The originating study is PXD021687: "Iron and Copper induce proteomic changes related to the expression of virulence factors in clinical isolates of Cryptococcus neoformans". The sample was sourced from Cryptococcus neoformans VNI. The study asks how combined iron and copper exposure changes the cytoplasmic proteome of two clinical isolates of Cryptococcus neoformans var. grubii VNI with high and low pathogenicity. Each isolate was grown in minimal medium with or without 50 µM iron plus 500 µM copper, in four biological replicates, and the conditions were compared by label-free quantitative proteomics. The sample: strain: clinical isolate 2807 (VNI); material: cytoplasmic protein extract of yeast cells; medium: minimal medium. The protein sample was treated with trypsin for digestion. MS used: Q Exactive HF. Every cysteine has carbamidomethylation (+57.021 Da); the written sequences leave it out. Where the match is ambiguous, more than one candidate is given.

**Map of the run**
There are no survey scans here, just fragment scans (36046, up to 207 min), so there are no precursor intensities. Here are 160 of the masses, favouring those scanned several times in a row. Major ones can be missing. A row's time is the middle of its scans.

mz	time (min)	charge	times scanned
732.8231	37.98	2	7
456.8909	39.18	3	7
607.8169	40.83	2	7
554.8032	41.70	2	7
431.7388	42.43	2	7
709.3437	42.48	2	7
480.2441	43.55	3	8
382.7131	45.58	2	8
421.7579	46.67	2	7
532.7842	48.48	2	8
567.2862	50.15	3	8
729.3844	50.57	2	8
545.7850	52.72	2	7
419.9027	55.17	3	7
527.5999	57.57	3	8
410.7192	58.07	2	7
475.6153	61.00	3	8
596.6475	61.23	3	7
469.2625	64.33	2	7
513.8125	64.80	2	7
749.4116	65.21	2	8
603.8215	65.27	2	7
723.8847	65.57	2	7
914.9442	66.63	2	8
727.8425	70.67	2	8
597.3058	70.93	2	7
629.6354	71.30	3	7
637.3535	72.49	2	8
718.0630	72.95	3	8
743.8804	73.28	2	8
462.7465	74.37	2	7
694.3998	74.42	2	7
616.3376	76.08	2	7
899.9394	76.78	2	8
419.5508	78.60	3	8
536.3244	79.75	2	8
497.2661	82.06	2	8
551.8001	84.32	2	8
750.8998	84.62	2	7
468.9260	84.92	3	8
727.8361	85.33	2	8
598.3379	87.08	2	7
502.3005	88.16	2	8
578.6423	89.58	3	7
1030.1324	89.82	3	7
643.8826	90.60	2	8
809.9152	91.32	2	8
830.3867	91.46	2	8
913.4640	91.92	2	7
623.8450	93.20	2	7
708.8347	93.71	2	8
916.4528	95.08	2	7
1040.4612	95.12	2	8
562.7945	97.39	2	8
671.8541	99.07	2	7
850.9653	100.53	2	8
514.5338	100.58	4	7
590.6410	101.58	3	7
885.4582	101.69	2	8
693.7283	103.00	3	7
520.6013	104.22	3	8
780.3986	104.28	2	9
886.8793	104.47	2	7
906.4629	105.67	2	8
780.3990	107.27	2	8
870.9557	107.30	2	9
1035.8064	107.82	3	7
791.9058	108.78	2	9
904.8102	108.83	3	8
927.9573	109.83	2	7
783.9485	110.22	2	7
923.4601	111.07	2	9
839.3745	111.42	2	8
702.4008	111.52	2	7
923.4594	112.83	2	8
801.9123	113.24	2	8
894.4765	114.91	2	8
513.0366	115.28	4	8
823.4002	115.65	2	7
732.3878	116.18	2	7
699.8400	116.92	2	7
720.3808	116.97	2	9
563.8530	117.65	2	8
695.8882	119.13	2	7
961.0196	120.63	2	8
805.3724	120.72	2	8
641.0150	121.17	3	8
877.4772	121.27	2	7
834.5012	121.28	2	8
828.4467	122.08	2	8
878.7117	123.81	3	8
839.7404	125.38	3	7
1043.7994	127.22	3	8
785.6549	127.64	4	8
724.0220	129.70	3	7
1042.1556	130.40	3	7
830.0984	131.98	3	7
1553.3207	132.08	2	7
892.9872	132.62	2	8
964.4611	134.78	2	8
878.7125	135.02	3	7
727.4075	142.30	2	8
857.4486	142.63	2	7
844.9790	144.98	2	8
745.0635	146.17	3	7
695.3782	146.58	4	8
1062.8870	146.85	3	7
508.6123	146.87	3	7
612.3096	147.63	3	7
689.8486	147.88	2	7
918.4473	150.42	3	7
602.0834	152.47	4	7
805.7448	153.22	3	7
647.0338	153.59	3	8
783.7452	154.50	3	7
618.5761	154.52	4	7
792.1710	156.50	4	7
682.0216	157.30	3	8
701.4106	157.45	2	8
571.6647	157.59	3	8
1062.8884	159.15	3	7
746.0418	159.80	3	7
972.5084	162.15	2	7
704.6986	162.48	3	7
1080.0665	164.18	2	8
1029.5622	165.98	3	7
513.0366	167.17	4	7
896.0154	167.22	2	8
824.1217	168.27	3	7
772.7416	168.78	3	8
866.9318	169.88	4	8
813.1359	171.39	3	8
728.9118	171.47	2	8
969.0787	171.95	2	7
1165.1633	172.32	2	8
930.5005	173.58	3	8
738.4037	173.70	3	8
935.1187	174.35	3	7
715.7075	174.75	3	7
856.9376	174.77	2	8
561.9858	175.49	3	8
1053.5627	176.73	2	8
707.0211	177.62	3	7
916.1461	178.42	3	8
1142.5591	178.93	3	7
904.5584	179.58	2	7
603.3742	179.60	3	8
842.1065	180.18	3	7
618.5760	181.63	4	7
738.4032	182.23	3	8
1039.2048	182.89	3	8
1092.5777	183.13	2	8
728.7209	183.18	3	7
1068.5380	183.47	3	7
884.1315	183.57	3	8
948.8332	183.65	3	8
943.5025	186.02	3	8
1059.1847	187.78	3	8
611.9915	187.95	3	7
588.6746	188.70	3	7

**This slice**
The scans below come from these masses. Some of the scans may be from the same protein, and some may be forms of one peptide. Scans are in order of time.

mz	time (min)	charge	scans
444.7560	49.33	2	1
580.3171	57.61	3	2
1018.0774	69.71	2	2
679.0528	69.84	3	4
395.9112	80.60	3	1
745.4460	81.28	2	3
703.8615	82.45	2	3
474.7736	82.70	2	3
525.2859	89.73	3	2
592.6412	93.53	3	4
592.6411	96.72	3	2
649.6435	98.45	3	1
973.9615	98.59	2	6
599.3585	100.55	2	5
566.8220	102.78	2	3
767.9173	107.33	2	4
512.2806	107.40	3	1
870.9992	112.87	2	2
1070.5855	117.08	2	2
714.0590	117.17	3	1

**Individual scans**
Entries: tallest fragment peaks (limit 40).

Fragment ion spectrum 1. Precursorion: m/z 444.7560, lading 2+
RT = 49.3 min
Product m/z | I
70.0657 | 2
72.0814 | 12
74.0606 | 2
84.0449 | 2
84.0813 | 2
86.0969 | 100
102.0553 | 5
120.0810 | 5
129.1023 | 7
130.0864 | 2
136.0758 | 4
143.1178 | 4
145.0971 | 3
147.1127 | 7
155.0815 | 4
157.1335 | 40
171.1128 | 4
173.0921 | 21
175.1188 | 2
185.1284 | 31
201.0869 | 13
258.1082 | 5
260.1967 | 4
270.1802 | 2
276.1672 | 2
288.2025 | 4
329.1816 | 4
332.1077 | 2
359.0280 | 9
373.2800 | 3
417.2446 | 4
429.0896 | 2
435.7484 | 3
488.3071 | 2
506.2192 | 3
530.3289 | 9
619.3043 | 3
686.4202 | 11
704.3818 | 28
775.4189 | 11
Fragment ions:
147.1127	y1+ +K
260.1967	y2+ +I
373.2800	y3+ +L
488.3071	y4+ +D
704.3818	y6+ +SE
775.4189	y7+ +A
185.1284	b2+ +LA
129.1023	y1-H2O+
130.0864	y1-NH3+
157.1335	a2+
435.7484	precursor-H2O++
332.1077	int SED
84.0449	imm(E-H2O)
84.0813	imm(K-NH3)
86.0969	imm(L/I)
102.0553	imm(E)
Top candidate: LASEDLIK (99%)
Further peaks fit a co-eluting peptide: AEGVIEIR [z=2] - y1+ 175.1188, b2+ 201.0869, b3+ 258.1082, y2+ 288.2025, y3+ 417.2446, y4+ 530.3289, y6+ 686.4202

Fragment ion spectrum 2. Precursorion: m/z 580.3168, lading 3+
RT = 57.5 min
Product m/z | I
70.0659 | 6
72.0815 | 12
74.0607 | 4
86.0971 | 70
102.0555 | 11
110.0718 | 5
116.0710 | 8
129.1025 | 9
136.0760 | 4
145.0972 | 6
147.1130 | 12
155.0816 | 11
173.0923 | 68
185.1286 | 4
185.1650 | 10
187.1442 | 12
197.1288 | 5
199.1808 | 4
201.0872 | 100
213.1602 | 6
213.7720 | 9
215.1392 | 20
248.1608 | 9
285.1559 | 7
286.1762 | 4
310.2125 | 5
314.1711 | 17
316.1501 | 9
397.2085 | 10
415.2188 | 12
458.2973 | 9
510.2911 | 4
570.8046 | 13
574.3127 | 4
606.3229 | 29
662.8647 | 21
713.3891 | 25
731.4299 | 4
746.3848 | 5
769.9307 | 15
Fragment ions:
147.1130	y1+ +K
74.0607	y1++
248.1608	y2+ +T
458.2973	y4+ +PL
731.4299	y7+ +ATT
570.8046	y11++
606.3229	y12++ +A
662.8647	y13++ +L
713.3891	y14++ +T
769.9307	y15++ +L
201.0872	b2+ +AE
314.1711	b3+ +L
415.2188	b4+ +T
129.1025	y1-H2O+
116.0710	y2-NH3++
397.2085	b4-H2O+
510.2911	b5-H2O+
173.0923	a2+
286.1762	a3+
574.3127	precursor-H2O+++
185.1286	int LA
187.1442	int LT-CO
197.1288	int LT-H2O
215.1392	int LT
70.0659	imm(P)
86.0971	imm(L/I)
102.0555	imm(E)
110.0718	imm(H)
Top candidate: AELTLASANHATTPLTK (99%)

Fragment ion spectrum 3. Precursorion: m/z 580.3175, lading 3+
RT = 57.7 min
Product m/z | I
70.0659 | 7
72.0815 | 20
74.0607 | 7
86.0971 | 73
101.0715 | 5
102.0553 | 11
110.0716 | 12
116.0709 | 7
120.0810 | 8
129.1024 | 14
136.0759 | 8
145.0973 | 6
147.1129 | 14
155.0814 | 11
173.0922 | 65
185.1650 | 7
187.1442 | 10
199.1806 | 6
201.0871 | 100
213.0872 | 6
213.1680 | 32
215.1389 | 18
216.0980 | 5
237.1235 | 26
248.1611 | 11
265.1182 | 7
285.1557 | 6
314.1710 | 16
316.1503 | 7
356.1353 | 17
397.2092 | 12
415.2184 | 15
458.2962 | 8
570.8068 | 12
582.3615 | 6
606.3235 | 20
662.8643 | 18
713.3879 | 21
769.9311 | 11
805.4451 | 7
The same precursor as scan 2 and at about the same time. Recurring here: that scan's y1++, y2+, y4+, y11++, y12++, y13++, y14++ and y15++.
Fragment ions:
147.1129	y1+ +K
74.0607	y1++
248.1611	y2+ +T
458.2962	y4+ +PL
570.8068	y11++
606.3235	y12++ +A
662.8643	y13++ +L
713.3879	y14++ +T
769.9311	y15++ +L
201.0871	b2+ +AE
314.1710	b3+ +L
415.2184	b4+ +T
129.1024	y1-H2O+
116.0709	y2-NH3++
397.2092	b4-H2O+
173.0922	a2+
187.1442	int LT-CO
215.1389	int LT
70.0659	imm(P)
86.0971	imm(L/I)
102.0553	imm(E)
110.0716	imm(H)
Top candidate: AELTLASANHATTPLTK (99%)

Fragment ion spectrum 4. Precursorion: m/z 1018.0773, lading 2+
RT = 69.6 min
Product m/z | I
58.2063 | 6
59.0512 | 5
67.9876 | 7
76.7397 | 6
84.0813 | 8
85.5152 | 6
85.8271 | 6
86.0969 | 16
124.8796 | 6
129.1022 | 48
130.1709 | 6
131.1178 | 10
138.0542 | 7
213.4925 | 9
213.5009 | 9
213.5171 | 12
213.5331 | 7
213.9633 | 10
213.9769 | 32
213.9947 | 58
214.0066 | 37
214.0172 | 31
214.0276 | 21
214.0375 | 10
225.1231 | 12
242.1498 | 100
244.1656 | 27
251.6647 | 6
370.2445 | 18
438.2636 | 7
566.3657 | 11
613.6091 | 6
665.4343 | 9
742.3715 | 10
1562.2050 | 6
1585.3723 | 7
Fragment ions:
244.1656	y2+ +PK
742.3715	y8+
242.1498	b2+ +LQ
370.2445	b3+ +K
566.3657	b5+ +PV
665.4343	b6+ +V
129.1022	y1-H2O+
225.1231	b2-NH3+
84.0813	imm(K-NH3)
86.0969	imm(L/I)
Top candidate: LQKPVVVVTITDGSPAGEPK (90%)

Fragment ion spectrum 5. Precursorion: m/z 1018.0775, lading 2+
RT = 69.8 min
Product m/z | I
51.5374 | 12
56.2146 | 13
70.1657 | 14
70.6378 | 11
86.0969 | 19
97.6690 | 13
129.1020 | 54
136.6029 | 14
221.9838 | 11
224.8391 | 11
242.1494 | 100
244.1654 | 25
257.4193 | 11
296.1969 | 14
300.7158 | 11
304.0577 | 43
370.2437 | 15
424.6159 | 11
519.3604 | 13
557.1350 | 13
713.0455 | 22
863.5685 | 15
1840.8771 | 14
The same precursor as scan 4 and at about the same time. Recurring here: scan 4's b2+, b3+ and y2+.
Fragment ions:
244.1654	y2+ +PK
242.1494	b2+ +LQ
370.2437	b3+ +K
863.5685	b8+
129.1020	y1-H2O+
296.1969	int PVV
86.0969	imm(L/I)
Top candidate: LQKPVVVVTITDGSPAGEPK (60%)

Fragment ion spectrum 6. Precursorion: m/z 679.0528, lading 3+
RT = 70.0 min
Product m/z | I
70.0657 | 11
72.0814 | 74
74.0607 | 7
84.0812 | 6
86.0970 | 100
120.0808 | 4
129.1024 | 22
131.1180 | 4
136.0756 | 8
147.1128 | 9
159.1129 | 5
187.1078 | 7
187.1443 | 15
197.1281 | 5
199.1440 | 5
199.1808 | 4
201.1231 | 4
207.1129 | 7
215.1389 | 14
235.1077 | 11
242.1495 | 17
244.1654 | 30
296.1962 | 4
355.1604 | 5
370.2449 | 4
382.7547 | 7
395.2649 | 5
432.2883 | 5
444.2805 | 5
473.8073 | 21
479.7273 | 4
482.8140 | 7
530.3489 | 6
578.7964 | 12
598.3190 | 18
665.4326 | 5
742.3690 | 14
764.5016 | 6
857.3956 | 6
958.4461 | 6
The same neutral mass as scan 4, at another charge and at about the same time. The peaks in common include scan 4's b2+, b3+, b6+, y2+ and y8+.
Fragment ions:
147.1128	y1+ +K
74.0607	y1++
244.1654	y2+ +P
187.1078	y3++ +E
598.3190	y6+ +PAG
742.3690	y8+ +GS
857.3956	y9+ +D
958.4461	y10+ +T
479.7273	y10++
242.1495	b2+ +LQ
370.2449	b3+ +K
665.4326	b6+ +PVV
764.5016	b7+ +V
382.7547	b7++
432.2883	b8++ +V
482.8140	b9++ +T
129.1024	y1-H2O+
473.8073	b9-H2O++
530.3489	b10-H2O++
187.1443	int TI-CO
197.1281	int PV
199.1440	int VV
201.1231	int VT
215.1389	int TI
296.1962	int PVV
355.1604	int PAGE
395.2649	int PVVV
70.0657	imm(P)
72.0814	imm(V)
84.0812	imm(K-NH3)
86.0970	imm(L/I)
Top candidate: LQKPVVVVTITDGSPAGEPK (99%)

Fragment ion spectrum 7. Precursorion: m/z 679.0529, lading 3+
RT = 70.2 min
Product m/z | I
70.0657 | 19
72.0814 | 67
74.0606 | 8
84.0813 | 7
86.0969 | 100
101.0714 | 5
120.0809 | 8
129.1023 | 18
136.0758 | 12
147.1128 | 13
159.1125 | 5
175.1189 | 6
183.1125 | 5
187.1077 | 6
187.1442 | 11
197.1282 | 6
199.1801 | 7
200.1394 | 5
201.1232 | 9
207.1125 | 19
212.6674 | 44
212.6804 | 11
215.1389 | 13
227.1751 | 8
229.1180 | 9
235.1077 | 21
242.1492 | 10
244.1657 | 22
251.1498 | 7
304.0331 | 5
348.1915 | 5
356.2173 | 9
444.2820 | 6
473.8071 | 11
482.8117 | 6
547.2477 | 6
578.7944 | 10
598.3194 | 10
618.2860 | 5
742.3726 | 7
The same precursor as scan 6 and at about the same time. Recurring here: scan 6's b2+, b9++, y1+, y1++, y2+, y3++, y6+ and y8+.
Fragment ions:
147.1128	y1+ +K
74.0606	y1++
244.1657	y2+ +P
187.1077	y3++ +E
598.3194	y6+ +PAG
742.3726	y8+ +GS
242.1492	b2+ +LQ
482.8117	b9++
129.1023	y1-H2O+
473.8071	b9-H2O++
183.1125	int VT-H2O
187.1442	int TI-CO
197.1282	int PV
201.1232	int VT
215.1389	int TI
70.0657	imm(P)
72.0814	imm(V)
84.0813	imm(K-NH3)
86.0969	imm(L/I)
101.0714	imm(Q)
Top candidate: LQKPVVVVTITDGSPAGEPK (90%)

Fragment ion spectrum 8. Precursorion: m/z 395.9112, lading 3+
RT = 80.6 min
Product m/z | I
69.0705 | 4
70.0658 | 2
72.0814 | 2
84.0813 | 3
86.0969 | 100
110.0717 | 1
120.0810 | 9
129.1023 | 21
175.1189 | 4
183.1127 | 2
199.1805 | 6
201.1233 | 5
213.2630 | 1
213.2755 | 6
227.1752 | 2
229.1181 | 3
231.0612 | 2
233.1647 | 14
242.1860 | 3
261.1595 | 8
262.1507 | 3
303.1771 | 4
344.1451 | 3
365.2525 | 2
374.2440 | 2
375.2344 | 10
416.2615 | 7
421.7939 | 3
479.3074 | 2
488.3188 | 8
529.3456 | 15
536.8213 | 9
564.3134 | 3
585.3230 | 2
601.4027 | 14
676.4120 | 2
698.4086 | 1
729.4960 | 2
Fragment ions:
175.1189	y1+ +R
262.1507	y2+ +S
375.2344	y3+ +L
488.3188	y4+ +I
601.4027	y5+ +L
729.4960	y6+ +K
365.2525	y6++
421.7939	y7++ +L
479.3074	y8++ +D
536.8213	y9++ +D
229.1181	b2+ +ID
344.1451	b3+ +D
585.3230	b5+ +LK
698.4086	b6+ +L
201.1233	a2+
199.1805	int LI-CO
227.1752	int LI
231.0612	int DD
242.1860	int LK
84.0813	imm(K-NH3)
86.0969	imm(L/I)
Top candidate: IDDLKLILSR (99%)

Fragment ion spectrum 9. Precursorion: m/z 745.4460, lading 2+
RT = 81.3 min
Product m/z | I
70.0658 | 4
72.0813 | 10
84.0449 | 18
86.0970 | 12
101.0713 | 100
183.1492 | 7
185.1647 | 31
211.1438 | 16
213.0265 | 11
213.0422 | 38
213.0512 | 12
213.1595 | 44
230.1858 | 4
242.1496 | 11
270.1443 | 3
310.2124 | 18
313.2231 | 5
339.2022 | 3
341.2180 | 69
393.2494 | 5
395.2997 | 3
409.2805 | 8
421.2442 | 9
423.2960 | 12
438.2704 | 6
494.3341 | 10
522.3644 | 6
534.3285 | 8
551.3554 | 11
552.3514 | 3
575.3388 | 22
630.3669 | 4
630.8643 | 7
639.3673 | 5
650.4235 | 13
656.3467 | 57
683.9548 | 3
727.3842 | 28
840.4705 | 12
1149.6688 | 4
Fragment ions:
656.3467	y6+
727.3842	y7+ +A
840.4705	y8+ +L
1149.6688	y11+ +PLV
575.3388	y11++
639.3673	y12++ +Q
213.1595	b2+ +VL
341.2180	b3+ +Q
438.2704	b4+ +P
551.3554	b5+ +L
650.4235	b6+ +V
421.2442	b4-NH3+
534.3285	b5-NH3+
185.1647	a2+
313.2231	a3+
183.1492	int PL-CO
211.1438	int PL
242.1496	int LQ
310.2124	int PLV
339.2022	int LQP
423.2960	int PLVL
494.3341	int PLVLA
70.0658	imm(P)
72.0813	imm(V)
84.0449	imm(Q-NH3)
86.0970	imm(L/I)
101.0713	imm(Q)
Top candidate: VLQPLVLAPAQQGR (99%)

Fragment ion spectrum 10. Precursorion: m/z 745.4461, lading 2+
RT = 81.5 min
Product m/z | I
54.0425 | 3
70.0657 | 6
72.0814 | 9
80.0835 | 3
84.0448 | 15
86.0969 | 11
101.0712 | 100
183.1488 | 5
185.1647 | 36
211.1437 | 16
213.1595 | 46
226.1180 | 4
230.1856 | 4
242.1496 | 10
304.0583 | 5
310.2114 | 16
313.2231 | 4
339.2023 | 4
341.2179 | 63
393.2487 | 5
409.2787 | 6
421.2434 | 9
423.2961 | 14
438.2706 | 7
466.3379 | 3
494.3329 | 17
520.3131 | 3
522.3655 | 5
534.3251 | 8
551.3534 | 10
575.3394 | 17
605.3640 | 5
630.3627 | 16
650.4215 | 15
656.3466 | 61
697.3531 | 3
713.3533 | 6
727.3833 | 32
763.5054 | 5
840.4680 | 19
The same precursor as scan 9 and at about the same time. Recurring here: scan 9's b3+, b4+, b5+, b6+, y6+, y7+, y8+ and y11++.
Fragment ions:
656.3466	y6+
727.3833	y7+ +A
840.4680	y8+ +L
575.3394	y11++ +PLV
213.1595	b2+ +VL
341.2179	b3+ +Q
438.2706	b4+ +P
551.3534	b5+ +L
650.4215	b6+ +V
763.5054	b7+ +L
421.2434	b4-NH3+
534.3251	b5-NH3+
185.1647	a2+
313.2231	a3+
183.1488	int PL-CO
211.1437	int PL
226.1180	int QP
242.1496	int LQ
310.2114	int PLV
339.2023	int LQP
423.2961	int PLVL
494.3329	int PLVLA
70.0657	imm(P)
72.0814	imm(V)
84.0448	imm(Q-NH3)
86.0969	imm(L/I)
101.0712	imm(Q)
Top candidate: VLQPLVLAPAQQGR (99%)

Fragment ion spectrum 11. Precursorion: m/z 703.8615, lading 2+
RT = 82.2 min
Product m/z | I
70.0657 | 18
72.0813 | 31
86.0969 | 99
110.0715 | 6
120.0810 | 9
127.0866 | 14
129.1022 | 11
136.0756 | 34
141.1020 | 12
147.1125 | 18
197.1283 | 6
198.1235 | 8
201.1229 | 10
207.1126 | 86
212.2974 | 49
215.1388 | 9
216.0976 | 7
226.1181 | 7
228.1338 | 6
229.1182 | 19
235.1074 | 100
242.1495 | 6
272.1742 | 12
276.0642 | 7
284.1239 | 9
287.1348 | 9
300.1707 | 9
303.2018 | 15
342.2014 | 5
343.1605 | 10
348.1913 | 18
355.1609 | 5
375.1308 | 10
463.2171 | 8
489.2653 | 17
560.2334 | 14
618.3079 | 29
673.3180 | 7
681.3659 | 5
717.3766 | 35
Fragment ions:
147.1125	y1+ +K
303.2018	y3+ +GV
489.2653	y5+ +GE
618.3079	y6+ +E
717.3766	y7+ +V
235.1074	b2+ +AY
348.1913	b3+ +L
463.2171	b4+ +D
129.1022	y1-H2O+
560.2334	b5-NH3+
673.3180	b6-NH3+
207.1126	a2+
201.1229	int LD-CO
228.1338	int NL
229.1182	int LD
342.2014	int LVE
343.1605	int LDN
72.0813	imm(V)
86.0969	imm(L/I)
136.0756	imm(Y)
Top candidate: AYLDNLVEGEGVK (99%)

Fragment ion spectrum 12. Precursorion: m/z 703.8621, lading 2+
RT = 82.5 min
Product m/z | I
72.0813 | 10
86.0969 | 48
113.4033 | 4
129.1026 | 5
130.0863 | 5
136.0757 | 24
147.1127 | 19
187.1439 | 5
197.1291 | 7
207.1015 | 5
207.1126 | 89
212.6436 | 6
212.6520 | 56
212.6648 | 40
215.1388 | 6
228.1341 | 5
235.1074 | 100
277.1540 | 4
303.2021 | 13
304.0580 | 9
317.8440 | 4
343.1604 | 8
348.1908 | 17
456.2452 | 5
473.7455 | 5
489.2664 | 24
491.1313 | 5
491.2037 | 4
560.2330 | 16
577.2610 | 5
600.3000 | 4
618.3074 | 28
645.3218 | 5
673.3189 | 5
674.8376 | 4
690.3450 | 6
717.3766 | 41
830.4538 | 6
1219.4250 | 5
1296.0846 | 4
Same precursor as scan 11 and at about the same time. The peaks in common include scan 11's b2+, b3+, y1+, y3+, y5+, y6+ and y7+.
Fragment ions:
147.1127	y1+ +K
303.2021	y3+ +GV
489.2664	y5+ +GE
618.3074	y6+ +E
717.3766	y7+ +V
830.4538	y8+ +L
235.1074	b2+ +AY
348.1908	b3+ +L
577.2610	b5+ +DN
690.3450	b6+ +L
129.1026	y1-H2O+
130.0863	y1-NH3+
600.3000	y6-H2O+
560.2330	b5-NH3+
673.3189	b6-NH3+
207.1126	a2+
228.1341	int NL
277.1540	int YL
343.1604	int LDN
456.2452	int LDNL
72.0813	imm(V)
86.0969	imm(L/I)
136.0757	imm(Y)
Top candidate: AYLDNLVEGEGVK (99%)

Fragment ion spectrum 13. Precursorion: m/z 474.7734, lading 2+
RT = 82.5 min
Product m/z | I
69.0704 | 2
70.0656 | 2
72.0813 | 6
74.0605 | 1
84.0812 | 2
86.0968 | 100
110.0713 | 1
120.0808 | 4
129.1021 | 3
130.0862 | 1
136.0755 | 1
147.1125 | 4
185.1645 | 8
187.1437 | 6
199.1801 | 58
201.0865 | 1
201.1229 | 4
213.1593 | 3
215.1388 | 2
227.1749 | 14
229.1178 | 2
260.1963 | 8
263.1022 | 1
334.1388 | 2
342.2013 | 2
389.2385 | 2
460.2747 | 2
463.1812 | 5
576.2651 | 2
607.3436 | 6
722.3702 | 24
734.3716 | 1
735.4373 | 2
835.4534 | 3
Fragment ions:
147.1125	y1+ +K
260.1963	y2+ +L
389.2385	y3+ +E
460.2747	y4+ +A
607.3436	y5+ +F
722.3702	y6+ +D
835.4534	y7+ +I
227.1749	b2+ +II
342.2013	b3+ +D
129.1021	y1-H2O+
130.0862	y1-NH3+
199.1801	a2+
201.0865	int AE
201.1229	int ID-CO
229.1178	int ID
263.1022	int DF
334.1388	int DFA
463.1812	int DFAE
84.0812	imm(K-NH3)
86.0968	imm(L/I)
120.0808	imm(F)
Top candidate: IIDFAELK (99%)

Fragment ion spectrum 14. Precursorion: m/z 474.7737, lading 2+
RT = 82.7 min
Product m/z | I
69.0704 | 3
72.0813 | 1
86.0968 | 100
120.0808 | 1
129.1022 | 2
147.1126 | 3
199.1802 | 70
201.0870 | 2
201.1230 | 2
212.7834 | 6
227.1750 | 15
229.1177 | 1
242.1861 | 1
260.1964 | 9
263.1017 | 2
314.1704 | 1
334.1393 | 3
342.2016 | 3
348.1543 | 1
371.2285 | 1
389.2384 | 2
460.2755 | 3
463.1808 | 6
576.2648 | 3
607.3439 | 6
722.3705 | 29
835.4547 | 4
Same precursor as scan 13 and at about the same time. The peaks in common include that scan's b3+, y1+, y2+, y3+, y4+, y5+, y6+ and y7+.
Fragment ions:
147.1126	y1+ +K
260.1964	y2+ +L
389.2384	y3+ +E
460.2755	y4+ +A
607.3439	y5+ +F
722.3705	y6+ +D
835.4547	y7+ +I
227.1750	b2+ +II
342.2016	b3+ +D
129.1022	y1-H2O+
242.1861	y2-H2O+
371.2285	y3-H2O+
199.1802	a2+
201.0870	int AE
201.1230	int ID-CO
229.1177	int ID
263.1017	int DF
314.1704	int AEL
334.1393	int DFA
348.1543	int FAE
463.1808	int DFAE
86.0968	imm(L/I)
120.0808	imm(F)
Top candidate: IIDFAELK (99%)

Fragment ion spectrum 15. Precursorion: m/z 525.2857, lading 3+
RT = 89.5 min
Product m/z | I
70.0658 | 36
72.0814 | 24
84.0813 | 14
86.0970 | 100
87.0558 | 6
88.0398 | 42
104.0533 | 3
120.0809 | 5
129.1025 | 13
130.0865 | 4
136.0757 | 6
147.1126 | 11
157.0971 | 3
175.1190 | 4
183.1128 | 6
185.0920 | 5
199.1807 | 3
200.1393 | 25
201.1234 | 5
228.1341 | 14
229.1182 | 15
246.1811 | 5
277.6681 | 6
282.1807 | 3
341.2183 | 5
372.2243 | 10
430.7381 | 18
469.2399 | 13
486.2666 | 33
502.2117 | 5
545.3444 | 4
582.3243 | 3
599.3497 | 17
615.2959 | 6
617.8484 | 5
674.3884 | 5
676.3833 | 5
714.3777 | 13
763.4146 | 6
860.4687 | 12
Fragment ions:
147.1126	y1+ +K
246.1811	y2+ +V
545.3444	y4+ +WI
676.3833	y5+ +M
763.4146	y6+ +S
860.4687	y7+ +P
430.7381	y7++
372.2243	b4+
486.2666	b5+ +N
599.3497	b6+ +L
714.3777	b7+ +D
129.1025	y1-H2O+
130.0865	y1-NH3+
469.2399	b5-NH3+
582.3243	b6-NH3+
157.0971	int GV
185.0920	int PS
200.1393	int NL-CO
201.1234	int LD-CO
228.1341	int NL
229.1182	int LD
502.2117	int PSMW
615.2959	int PSMWI
70.0658	imm(P)
72.0814	imm(V)
84.0813	imm(K-NH3)
86.0970	imm(L/I)
87.0558	imm(N)
88.0398	imm(D)
104.0533	imm(M)
Top candidate: KSGVNLDPSMWIVK (99%)

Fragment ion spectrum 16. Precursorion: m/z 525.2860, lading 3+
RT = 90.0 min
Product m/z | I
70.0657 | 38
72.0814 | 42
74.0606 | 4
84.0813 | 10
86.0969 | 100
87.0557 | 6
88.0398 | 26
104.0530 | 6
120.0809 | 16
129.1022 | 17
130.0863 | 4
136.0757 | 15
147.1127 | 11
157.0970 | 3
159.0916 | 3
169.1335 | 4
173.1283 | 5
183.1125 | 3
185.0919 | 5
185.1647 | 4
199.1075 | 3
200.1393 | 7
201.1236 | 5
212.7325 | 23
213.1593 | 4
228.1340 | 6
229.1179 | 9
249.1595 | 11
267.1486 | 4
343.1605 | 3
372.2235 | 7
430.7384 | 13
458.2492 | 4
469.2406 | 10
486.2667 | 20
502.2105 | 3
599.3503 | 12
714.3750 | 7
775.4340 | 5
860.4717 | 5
Same precursor as scan 15 and at about the same time. Shared peaks include scan 15's b4+, b5+, b6+, b7+, y1+, y7+ and y7++.
Fragment ions:
147.1127	y1+ +K
74.0606	y1++
860.4717	y7+
430.7384	y7++
372.2235	b4+
486.2667	b5+ +N
599.3503	b6+ +L
714.3750	b7+ +D
129.1022	y1-H2O+
130.0863	y1-NH3+
199.1075	b2-NH3+
469.2406	b5-NH3+
157.0970	int GV
185.0919	int PS
185.1647	int IV-CO
200.1393	int NL-CO
201.1236	int LD-CO
213.1593	int IV
228.1340	int NL
229.1179	int LD
343.1605	int NLD
502.2105	int PSMW
70.0657	imm(P)
72.0814	imm(V)
84.0813	imm(K-NH3)
86.0969	imm(L/I)
87.0557	imm(N)
88.0398	imm(D)
104.0530	imm(M)
159.0916	imm(W)
Top candidate: KSGVNLDPSMWIVK (90%)

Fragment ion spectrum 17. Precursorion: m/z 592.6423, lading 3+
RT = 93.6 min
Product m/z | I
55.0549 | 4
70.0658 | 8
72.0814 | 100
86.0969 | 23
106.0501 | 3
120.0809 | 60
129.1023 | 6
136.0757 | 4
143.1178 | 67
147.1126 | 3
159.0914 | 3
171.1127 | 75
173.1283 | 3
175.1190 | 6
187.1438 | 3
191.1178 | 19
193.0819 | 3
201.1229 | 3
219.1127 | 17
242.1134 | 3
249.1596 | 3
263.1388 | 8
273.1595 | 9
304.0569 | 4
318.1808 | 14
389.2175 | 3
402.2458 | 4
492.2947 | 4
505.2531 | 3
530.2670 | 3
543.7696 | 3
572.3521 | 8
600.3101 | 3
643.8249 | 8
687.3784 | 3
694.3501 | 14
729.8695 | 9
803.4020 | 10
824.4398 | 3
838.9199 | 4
Fragment ions:
175.1190	y1+ +R
402.2458	y3+ +QV
572.3521	y5+ +GI
687.3784	y6+ +D
824.4398	y7+ +H
543.7696	y9++ +FD
600.3101	y10++ +L
643.8249	y11++ +S
694.3501	y12++ +T
729.8695	y13++ +A
803.4020	y14++ +F
838.9199	y15++ +A
171.1127	b2+ +VA
318.1808	b3+ +F
389.2175	b4+ +A
143.1178	a2+
173.1283	int SL-CO
191.1178	int AF-CO
201.1229	int SL
219.1127	int AF
72.0814	imm(V)
86.0969	imm(L/I)
120.0809	imm(F)
Top candidate: VAFATSLFDHDGIQVR (99%)

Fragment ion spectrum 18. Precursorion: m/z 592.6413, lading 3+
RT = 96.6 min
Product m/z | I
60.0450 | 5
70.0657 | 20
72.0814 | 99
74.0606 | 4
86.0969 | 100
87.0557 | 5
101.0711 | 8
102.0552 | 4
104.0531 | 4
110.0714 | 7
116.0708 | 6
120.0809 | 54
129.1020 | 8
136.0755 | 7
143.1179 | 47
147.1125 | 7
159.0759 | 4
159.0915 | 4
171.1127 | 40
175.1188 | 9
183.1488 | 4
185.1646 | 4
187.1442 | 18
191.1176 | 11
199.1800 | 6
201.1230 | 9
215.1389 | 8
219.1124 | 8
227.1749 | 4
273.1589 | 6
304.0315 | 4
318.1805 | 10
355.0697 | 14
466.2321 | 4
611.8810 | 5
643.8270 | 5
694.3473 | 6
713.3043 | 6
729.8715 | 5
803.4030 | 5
Same precursor as scan 17, but 3 min later. Shared peaks include that scan's b2+, b3+, y1+, y11++, y12++, y13++ and y14++.
Fragment ions:
175.1188	y1+ +R
643.8270	y11++
694.3473	y12++ +T
729.8715	y13++ +A
803.4030	y14++ +F
171.1127	b2+ +VA
318.1805	b3+ +F
143.1179	a2+
191.1176	int AF-CO
201.1230	int SL
219.1124	int AF
60.0450	imm(S)
72.0814	imm(V)
74.0606	imm(T)
86.0969	imm(L/I)
101.0711	imm(Q)
110.0714	imm(H)
120.0809	imm(F)
Top candidate: VAFATSLFDHDGIQVR (90%)

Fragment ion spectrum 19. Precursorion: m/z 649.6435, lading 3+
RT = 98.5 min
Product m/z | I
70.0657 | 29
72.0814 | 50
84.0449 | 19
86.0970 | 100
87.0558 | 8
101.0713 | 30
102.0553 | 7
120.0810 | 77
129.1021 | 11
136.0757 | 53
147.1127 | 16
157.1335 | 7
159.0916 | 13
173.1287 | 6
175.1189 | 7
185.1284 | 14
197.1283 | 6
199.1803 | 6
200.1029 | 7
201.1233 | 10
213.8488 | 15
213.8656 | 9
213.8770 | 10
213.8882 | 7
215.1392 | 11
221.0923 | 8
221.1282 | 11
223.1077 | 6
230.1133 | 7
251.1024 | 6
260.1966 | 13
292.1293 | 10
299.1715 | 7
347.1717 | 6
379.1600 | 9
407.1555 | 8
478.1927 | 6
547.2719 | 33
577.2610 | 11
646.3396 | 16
Fragment ions:
147.1127	y1+ +K
260.1966	y2+ +L
547.2719	y5+ +GDD
646.3396	y6+ +V
221.0923	b2+ +YG
292.1293	b3+ +A
407.1555	b4+ +D
478.1927	b5+ +A
577.2610	b6+ +V
129.1021	y1-H2O+
379.1600	a4+
200.1029	int AQ
223.1077	int SY-CO
251.1024	int SY
299.1715	int AQV
347.1717	int QFA
72.0814	imm(V)
84.0449	imm(Q-NH3)
86.0970	imm(L/I)
101.0713	imm(Q)
120.0810	imm(F)
136.0757	imm(Y)
Top candidate: YGADAVSYQFAQVGDDLK (99%)

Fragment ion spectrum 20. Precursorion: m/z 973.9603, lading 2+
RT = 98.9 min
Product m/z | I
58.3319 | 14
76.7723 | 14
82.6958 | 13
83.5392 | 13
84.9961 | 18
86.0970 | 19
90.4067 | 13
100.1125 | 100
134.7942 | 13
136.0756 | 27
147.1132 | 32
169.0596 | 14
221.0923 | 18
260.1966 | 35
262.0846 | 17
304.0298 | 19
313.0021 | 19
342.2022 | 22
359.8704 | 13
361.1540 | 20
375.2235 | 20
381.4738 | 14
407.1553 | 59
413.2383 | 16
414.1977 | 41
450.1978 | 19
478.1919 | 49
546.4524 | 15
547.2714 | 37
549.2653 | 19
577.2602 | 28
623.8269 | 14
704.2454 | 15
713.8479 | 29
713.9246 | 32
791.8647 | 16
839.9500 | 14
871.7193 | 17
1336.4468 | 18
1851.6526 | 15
The same neutral mass as scan 19, at another charge and at about the same time. Shared peaks include that scan's b2+, b4+, b5+, b6+, y1+, y2+ and y5+.
Fragment ions:
147.1132	y1+ +K
260.1966	y2+ +L
375.2235	y3+ +D
547.2714	y5+ +GD
221.0923	b2+ +YG
407.1553	b4+ +AD
478.1919	b5+ +A
577.2602	b6+ +V
450.1978	a5+
549.2653	a6+
86.0970	imm(L/I)
136.0756	imm(Y)
Top candidate: YGADAVSYQFAQVGDDLK (90%)

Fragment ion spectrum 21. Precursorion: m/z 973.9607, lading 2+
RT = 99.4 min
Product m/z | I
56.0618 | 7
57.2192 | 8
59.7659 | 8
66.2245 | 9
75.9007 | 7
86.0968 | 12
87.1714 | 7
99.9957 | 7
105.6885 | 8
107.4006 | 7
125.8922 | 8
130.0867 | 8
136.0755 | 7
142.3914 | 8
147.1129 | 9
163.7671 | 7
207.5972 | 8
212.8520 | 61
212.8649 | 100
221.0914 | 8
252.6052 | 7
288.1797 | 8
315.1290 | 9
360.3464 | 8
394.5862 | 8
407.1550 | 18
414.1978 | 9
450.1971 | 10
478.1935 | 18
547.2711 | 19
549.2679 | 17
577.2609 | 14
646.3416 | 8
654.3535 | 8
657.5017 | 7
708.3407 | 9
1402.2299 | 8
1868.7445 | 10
Same precursor as scan 20 and at about the same time. The peaks in common include that scan's b2+, b4+, b5+, b6+, y1+ and y5+.
Fragment ions:
147.1129	y1+ +K
547.2711	y5+
646.3416	y6+ +V
221.0914	b2+ +YG
407.1550	b4+ +AD
478.1935	b5+ +A
577.2609	b6+ +V
130.0867	y1-NH3+
450.1971	a5+
549.2679	a6+
315.1290	int GADA
86.0968	imm(L/I)
136.0755	imm(Y)
Top candidate: YGADAVSYQFAQVGDDLK (90%)

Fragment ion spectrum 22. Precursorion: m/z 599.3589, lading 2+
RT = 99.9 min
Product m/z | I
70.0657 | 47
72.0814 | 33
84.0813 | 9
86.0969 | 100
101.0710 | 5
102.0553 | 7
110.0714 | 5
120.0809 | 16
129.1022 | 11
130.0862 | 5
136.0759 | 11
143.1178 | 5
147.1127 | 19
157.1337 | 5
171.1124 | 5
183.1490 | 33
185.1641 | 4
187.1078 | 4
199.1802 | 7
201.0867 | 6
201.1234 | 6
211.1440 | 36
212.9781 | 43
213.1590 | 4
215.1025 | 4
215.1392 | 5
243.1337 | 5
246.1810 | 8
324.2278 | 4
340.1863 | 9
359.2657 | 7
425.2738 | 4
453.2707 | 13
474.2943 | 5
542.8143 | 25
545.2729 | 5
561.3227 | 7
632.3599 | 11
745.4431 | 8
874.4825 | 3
Fragment ions:
147.1127	y1+ +K
246.1810	y2+ +V
359.2657	y3+ +L
474.2943	y4+ +D
561.3227	y5+ +S
632.3599	y6+ +A
745.4431	y7+ +L
874.4825	y8+ +E
542.8143	y10++ +PL
211.1440	b2+ +LP
324.2278	b3+ +L
453.2707	b4+ +E
129.1022	y1-H2O+
130.0862	y1-NH3+
183.1490	a2+
425.2738	a4+
185.1641	int LV-CO
213.1590	int LV
215.1392	int LE-CO
243.1337	int LE
340.1863	int PLE
70.0657	imm(P)
72.0814	imm(V)
84.0813	imm(K-NH3)
86.0969	imm(L/I)
102.0553	imm(E)
Top candidate: LPLELASDLVK (99%)

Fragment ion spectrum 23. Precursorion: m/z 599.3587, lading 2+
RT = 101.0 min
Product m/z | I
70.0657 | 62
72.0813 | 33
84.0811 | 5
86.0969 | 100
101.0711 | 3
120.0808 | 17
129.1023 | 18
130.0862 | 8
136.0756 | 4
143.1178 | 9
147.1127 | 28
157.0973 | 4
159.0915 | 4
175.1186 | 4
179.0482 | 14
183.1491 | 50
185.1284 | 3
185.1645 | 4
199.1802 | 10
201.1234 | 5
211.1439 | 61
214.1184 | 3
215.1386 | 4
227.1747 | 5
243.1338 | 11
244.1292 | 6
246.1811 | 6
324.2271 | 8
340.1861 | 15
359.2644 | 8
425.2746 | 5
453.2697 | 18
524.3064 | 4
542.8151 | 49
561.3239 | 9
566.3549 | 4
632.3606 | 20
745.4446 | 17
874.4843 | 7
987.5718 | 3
Same precursor as scan 22. The peaks in common include that scan's y1+, y2+, y3+, y5+, y6+, y7+, y8+ and y10++.
Fragment ions:
147.1127	y1+ +K
246.1811	y2+ +V
359.2644	y3+ +L
561.3239	y5+ +SD
632.3606	y6+ +A
745.4446	y7+ +L
874.4843	y8+ +E
987.5718	y9+ +L
542.8151	y10++ +P
211.1439	b2+ +LP
324.2271	b3+ +L
453.2697	b4+ +E
566.3549	b5+ +L
129.1023	y1-H2O+
130.0862	y1-NH3+
183.1491	a2+
425.2746	a4+
185.1284	int LA
215.1386	int LE-CO
243.1338	int LE
340.1861	int PLE
524.3064	int PLELA
70.0657	imm(P)
72.0813	imm(V)
84.0811	imm(K-NH3)
86.0969	imm(L/I)
Top candidate: LPLELASDLVK (99%)

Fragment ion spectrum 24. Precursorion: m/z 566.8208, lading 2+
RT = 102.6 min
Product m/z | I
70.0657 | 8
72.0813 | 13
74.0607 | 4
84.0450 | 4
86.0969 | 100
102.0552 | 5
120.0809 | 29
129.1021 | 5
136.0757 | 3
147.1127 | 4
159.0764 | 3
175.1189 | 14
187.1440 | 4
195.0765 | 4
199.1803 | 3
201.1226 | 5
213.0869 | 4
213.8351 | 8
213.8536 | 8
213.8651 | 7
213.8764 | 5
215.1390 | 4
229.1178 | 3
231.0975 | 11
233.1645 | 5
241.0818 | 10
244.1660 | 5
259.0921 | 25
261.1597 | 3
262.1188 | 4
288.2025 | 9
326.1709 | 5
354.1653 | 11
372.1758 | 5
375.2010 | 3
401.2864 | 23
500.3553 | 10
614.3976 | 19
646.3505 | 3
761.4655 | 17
Fragment ions:
175.1189	y1+ +R
288.2025	y2+ +L
401.2864	y3+ +I
500.3553	y4+ +V
614.3976	y5+ +N
761.4655	y6+ +F
259.0921	b2+ +EE
372.1758	b3+ +I
241.0818	b2-H2O+
354.1653	b3-H2O+
102.0552	a1+
231.0975	a2+
233.1645	int IF-CO
261.1597	int IF
262.1188	int FN
375.2010	int IFN
72.0813	imm(V)
84.0450	imm(E-H2O)
86.0969	imm(L/I)
120.0809	imm(F)
Top candidate: EEIFNVILR (99%)

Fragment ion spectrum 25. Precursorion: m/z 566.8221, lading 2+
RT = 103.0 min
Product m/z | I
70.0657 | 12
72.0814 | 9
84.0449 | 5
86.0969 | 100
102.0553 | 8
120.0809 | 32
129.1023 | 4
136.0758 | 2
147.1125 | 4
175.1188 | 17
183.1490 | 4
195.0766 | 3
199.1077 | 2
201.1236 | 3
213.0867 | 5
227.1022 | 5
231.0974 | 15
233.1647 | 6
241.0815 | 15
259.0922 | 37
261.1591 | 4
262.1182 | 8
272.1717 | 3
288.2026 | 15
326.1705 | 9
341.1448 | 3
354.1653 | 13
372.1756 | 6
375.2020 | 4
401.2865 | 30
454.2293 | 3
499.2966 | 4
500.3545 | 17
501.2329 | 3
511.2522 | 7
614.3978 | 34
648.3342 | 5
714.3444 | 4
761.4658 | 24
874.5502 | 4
Same precursor as scan 24 and at about the same time. The peaks in common include that scan's b2+, b3+, y1+, y2+, y3+, y4+, y5+ and y6+.
Fragment ions:
175.1188	y1+ +R
288.2026	y2+ +L
401.2865	y3+ +I
500.3545	y4+ +V
614.3978	y5+ +N
761.4658	y6+ +F
874.5502	y7+ +I
259.0922	b2+ +EE
372.1756	b3+ +I
241.0815	b2-H2O+
354.1653	b3-H2O+
501.2329	b4-H2O+
714.3444	b6-H2O+
102.0553	a1+
231.0974	a2+
233.1647	int IF-CO
261.1591	int IF
262.1182	int FN
375.2020	int IFN
72.0814	imm(V)
84.0449	imm(E-H2O)
86.0969	imm(L/I)
120.0809	imm(F)
Top candidate: EEIFNVILR (99%)

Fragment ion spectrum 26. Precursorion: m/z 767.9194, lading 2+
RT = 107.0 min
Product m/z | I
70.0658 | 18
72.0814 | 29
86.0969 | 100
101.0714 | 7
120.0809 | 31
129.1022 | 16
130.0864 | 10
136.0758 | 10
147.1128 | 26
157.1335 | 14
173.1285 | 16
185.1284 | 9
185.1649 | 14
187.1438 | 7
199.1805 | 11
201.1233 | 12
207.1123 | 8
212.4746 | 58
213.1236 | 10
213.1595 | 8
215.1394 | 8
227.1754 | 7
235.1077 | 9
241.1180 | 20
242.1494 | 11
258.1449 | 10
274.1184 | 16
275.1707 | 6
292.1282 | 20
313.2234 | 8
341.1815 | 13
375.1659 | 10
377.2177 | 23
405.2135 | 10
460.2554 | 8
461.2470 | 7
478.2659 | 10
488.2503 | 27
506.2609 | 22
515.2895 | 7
Fragment ions:
147.1128	y1+ +K
275.1707	y2+ +Q
461.2470	y3+ +W
515.2895	y9++
235.1077	b2+ +FS
292.1282	b3+ +G
405.2135	b4+ +L
506.2609	b5+ +T
129.1022	y1-H2O+
130.0864	y1-NH3+
258.1449	y2-NH3+
274.1184	b3-H2O+
488.2503	b5-H2O+
207.1123	a2+
377.2177	a4+
478.2659	a5+
173.1285	int SL-CO
187.1438	int LT-CO
201.1233	int SL
215.1394	int LT
70.0658	imm(P)
86.0969	imm(L/I)
101.0714	imm(Q)
120.0809	imm(F)
Top candidate: FSGLTPLGTSLWQK (99%)

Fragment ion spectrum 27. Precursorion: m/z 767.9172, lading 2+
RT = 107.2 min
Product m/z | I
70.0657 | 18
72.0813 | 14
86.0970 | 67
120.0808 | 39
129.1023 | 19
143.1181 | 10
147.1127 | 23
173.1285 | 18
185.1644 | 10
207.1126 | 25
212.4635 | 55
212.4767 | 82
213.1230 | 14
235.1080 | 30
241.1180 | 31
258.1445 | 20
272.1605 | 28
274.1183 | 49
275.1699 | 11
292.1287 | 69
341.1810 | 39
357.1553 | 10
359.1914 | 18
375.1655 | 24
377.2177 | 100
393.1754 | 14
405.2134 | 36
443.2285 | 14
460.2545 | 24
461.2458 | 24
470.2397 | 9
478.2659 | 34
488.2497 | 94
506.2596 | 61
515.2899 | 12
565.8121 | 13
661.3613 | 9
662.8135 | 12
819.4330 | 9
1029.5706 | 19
Same precursor as scan 26 and at about the same time. Shared peaks include that scan's b2+, b3+, b4+, b5+, y1+, y2+, y3+ and y9++.
Fragment ions:
147.1127	y1+ +K
275.1699	y2+ +Q
461.2458	y3+ +W
661.3613	y5+ +SL
819.4330	y7+ +GT
1029.5706	y9+ +PL
515.2899	y9++
565.8121	y10++ +T
235.1080	b2+ +FS
292.1287	b3+ +G
405.2134	b4+ +L
506.2596	b5+ +T
129.1023	y1-H2O+
258.1445	y2-NH3+
274.1183	b3-H2O+
488.2497	b5-H2O+
207.1126	a2+
377.2177	a4+
478.2659	a5+
272.1605	int GLT
359.1914	int SGLT
70.0657	imm(P)
86.0970	imm(L/I)
120.0808	imm(F)
Top candidate: FSGLTPLGTSLWQK (99%)

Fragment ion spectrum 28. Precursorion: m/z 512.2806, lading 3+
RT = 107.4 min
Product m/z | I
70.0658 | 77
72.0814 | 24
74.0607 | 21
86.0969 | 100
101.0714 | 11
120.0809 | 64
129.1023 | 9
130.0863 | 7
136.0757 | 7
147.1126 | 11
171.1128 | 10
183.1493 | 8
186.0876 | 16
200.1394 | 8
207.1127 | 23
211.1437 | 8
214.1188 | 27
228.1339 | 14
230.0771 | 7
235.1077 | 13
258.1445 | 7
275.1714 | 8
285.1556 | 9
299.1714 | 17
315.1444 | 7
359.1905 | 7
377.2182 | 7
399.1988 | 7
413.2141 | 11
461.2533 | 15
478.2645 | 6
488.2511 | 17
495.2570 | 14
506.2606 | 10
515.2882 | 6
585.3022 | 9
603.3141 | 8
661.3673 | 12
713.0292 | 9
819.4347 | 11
The same neutral mass as scan 27, at another charge and at about the same time. The peaks in common include scan 27's b2+, b5+, y1+, y2+, y3+, y5+, y7+ and y9++.
Fragment ions:
147.1126	y1+ +K
74.0607	y1++
275.1714	y2+ +Q
461.2533	y3+ +W
661.3673	y5+ +SL
819.4347	y7+ +GT
515.2882	y9++ +PL
235.1077	b2+ +FS
506.2606	b5+ +GLT
603.3141	b6+ +P
129.1023	y1-H2O+
130.0863	y1-NH3+
258.1445	y2-NH3+
488.2511	b5-H2O+
585.3022	b6-H2O+
207.1127	a2+
478.2645	a5+
171.1128	int GL
183.1493	int PL-CO
211.1437	int PL
315.1444	int WQ
359.1905	int SGLT
70.0658	imm(P)
86.0969	imm(L/I)
101.0714	imm(Q)
120.0809	imm(F)
Top candidate: FSGLTPLGTSLWQK (99%)

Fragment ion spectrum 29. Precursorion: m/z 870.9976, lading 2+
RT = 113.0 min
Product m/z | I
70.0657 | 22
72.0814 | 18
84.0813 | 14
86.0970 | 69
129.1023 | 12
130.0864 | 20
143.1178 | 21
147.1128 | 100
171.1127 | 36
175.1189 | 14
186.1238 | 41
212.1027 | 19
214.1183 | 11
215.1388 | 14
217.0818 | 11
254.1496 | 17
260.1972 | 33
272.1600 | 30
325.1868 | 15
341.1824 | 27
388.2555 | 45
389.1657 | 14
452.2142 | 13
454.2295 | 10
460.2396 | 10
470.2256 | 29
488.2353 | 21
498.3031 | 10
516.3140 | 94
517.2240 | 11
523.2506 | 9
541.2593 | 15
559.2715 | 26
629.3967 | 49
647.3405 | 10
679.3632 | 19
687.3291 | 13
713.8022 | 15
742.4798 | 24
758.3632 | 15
Fragment ions:
147.1128	y1+ +K
260.1972	y2+ +I
388.2555	y3+ +Q
516.3140	y4+ +Q
629.3967	y5+ +I
742.4798	y6+ +L
171.1127	b2+ +GI
272.1600	b3+ +T
488.2353	b5+ +SE
559.2715	b6+ +A
687.3291	b7+ +Q
758.3632	b8+ +A
129.1023	y1-H2O+
130.0864	y1-NH3+
498.3031	y4-H2O+
254.1496	b3-H2O+
341.1824	b4-H2O+
470.2256	b5-H2O+
541.2593	b6-H2O+
143.1178	a2+
460.2396	a5+
215.1388	int IT
217.0818	int SE
389.1657	int TSEA
84.0813	imm(K-NH3)
86.0970	imm(L/I)
Top candidate: GITSEAQALQLIQQIK (99%)

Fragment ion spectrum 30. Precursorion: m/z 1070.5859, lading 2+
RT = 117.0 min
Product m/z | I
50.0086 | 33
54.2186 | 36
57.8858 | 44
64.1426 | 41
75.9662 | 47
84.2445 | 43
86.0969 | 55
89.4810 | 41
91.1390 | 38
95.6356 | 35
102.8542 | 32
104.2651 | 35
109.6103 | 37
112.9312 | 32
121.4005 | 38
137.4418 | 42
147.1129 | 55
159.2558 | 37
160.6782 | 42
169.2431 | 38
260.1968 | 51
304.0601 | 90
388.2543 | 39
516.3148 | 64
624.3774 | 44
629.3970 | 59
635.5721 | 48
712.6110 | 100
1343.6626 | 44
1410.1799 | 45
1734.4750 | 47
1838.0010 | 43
Relative to scan 29, this peptide measures about 399.18 Da heavier. Recurring here: that scan's y1+, y2+, y3+, y4+ and y5+.
Fragment ions:
147.1129	y1+ +K
260.1968	y2+ +I
388.2543	y3+ +Q
516.3148	y4+ +Q
629.3970	y5+ +I
1838.0010	y17-NH3+
86.0969	imm(L/I)
Top candidate: VEGNGITSEAQALQLIQQIK (90%)

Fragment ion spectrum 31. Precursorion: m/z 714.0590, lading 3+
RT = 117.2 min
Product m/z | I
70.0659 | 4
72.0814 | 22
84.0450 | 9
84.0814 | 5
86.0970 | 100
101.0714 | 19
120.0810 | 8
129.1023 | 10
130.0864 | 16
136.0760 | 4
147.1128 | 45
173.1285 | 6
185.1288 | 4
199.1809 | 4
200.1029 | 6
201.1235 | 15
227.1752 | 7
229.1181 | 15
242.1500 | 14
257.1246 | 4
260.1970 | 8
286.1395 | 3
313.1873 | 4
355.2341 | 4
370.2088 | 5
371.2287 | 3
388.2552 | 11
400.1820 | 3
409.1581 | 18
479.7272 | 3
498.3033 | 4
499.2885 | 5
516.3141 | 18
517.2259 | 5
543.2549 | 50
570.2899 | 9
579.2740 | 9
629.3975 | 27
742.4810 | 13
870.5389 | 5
Same neutral mass as scan 30, in a different charge state and at about the same time. Shared peaks include scan 30's y1+, y2+, y3+, y4+ and y5+.
Fragment ions:
147.1128	y1+ +K
260.1970	y2+ +I
388.2552	y3+ +Q
516.3141	y4+ +Q
629.3975	y5+ +I
742.4810	y6+ +L
870.5389	y7+ +Q
229.1181	b2+ +VE
286.1395	b3+ +G
400.1820	b4+ +N
570.2899	b6+ +GI
129.1023	y1-H2O+
130.0864	y1-NH3+
371.2287	y3-NH3+
498.3033	y4-H2O+
499.2885	y4-NH3+
201.1235	a2+
185.1288	int AL
199.1809	int LI-CO
200.1029	int AQ
227.1752	int LI
242.1500	int LQ
257.1246	int QQ
313.1873	int QAL
355.2341	int LQL
370.2088	int IQQ
72.0814	imm(V)
84.0450	imm(E-H2O)
84.0814	imm(K-NH3)
86.0970	imm(L/I)
101.0714	imm(Q)
Top candidate: VEGNGITSEAQALQLIQQIK (99%)

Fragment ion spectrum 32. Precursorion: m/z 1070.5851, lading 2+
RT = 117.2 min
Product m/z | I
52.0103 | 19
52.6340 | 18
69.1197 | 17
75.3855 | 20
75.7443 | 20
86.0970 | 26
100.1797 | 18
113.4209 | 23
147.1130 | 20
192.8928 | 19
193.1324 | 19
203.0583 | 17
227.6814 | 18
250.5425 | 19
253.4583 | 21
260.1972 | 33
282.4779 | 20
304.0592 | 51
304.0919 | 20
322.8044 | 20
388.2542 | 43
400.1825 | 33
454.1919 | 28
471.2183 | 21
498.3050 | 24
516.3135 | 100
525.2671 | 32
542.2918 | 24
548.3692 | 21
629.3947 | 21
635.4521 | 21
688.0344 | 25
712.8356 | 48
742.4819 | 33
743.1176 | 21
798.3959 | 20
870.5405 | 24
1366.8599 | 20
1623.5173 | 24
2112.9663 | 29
The same neutral mass as scan 31, at another charge and at about the same time. Shared peaks include scan 31's b4+, y1+, y2+, y3+, y4+, y5+, y6+ and y7+.
Fragment ions:
147.1130	y1+ +K
260.1972	y2+ +I
388.2542	y3+ +Q
516.3135	y4+ +Q
629.3947	y5+ +I
742.4819	y6+ +L
870.5405	y7+ +Q
400.1825	b4+
498.3050	y4-H2O+
86.0970	imm(L/I)
Top candidate: VEGNGITSEAQALQLIQQIK (90%)

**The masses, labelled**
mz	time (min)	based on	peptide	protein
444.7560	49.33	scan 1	LASEDLIK	proline--tRNA ligase (J9VGR3)
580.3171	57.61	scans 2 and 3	AELTLASANHATTPLTK	proline--tRNA ligase (J9VGR3)
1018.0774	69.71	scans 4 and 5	LQKPVVVVTITDGSPAGEPK	VWFA domain-containing protein (J9VI43)
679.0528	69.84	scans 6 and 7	LQKPVVVVTITDGSPAGEPK	VWFA domain-containing protein (J9VI43)
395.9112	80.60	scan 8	IDDLKLILSR	VWFA domain-containing protein (J9VI43)
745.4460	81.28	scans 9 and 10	VLQPLVLAPAQQGR	VWFA domain-containing protein (J9VI43)
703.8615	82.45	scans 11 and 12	AYLDNLVEGEGVK	proline--tRNA ligase (J9VGR3)
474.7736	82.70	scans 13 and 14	IIDFAELK	proline--tRNA ligase (J9VGR3)
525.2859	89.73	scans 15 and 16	KSGVNLDPSMWIVK	VWFA domain-containing protein (J9VI43)
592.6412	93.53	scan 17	VAFATSLFDHDGIQVR	VWFA domain-containing protein (J9VI43)
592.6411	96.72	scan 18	VAFATSLFDHDGIQVR	VWFA domain-containing protein (J9VI43)
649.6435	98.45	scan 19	YGADAVSYQFAQVGDDLK	VWFA domain-containing protein (J9VI43)
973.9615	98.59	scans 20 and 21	YGADAVSYQFAQVGDDLK	VWFA domain-containing protein (J9VI43)
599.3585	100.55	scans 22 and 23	LPLELASDLVK	VWFA domain-containing protein (J9VI43)
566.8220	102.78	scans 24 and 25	EEIFNVILR	VWFA domain-containing protein (J9VI43)
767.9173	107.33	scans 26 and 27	FSGLTPLGTSLWQK	VWFA domain-containing protein (J9VI43)
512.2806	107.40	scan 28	FSGLTPLGTSLWQK	VWFA domain-containing protein (J9VI43)
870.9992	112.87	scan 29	GITSEAQALQLIQQIK	VWFA domain-containing protein (J9VI43)
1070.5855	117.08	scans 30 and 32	VEGNGITSEAQALQLIQQIK	VWFA domain-containing protein (J9VI43)
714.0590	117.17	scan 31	VEGNGITSEAQALQLIQQIK	VWFA domain-containing protein (J9VI43)

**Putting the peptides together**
- Scans 1, 2, 3, 11, 12, 13 and 14: 4 peptides of proline--tRNA ligase (CNAG_04082, J9VGR3). These scans cover residues 57-73, 116-123 and 183-203 of its 740 residues.
- Scans 4, 6, 7, 8, 9, 10, 15, 16, 17, 18, 19, 20, 21, 22, 23, 24, 25, 26, 27, 28, 29, 30, 31 and 32: 11 peptides of VWFA domain-containing protein (CNAG_02585, J9VI43). These scans cover residues 250-260, 285-310, 316-392, 402-419 and 453-466 of its 481 residues. Scan 5 may belong here too.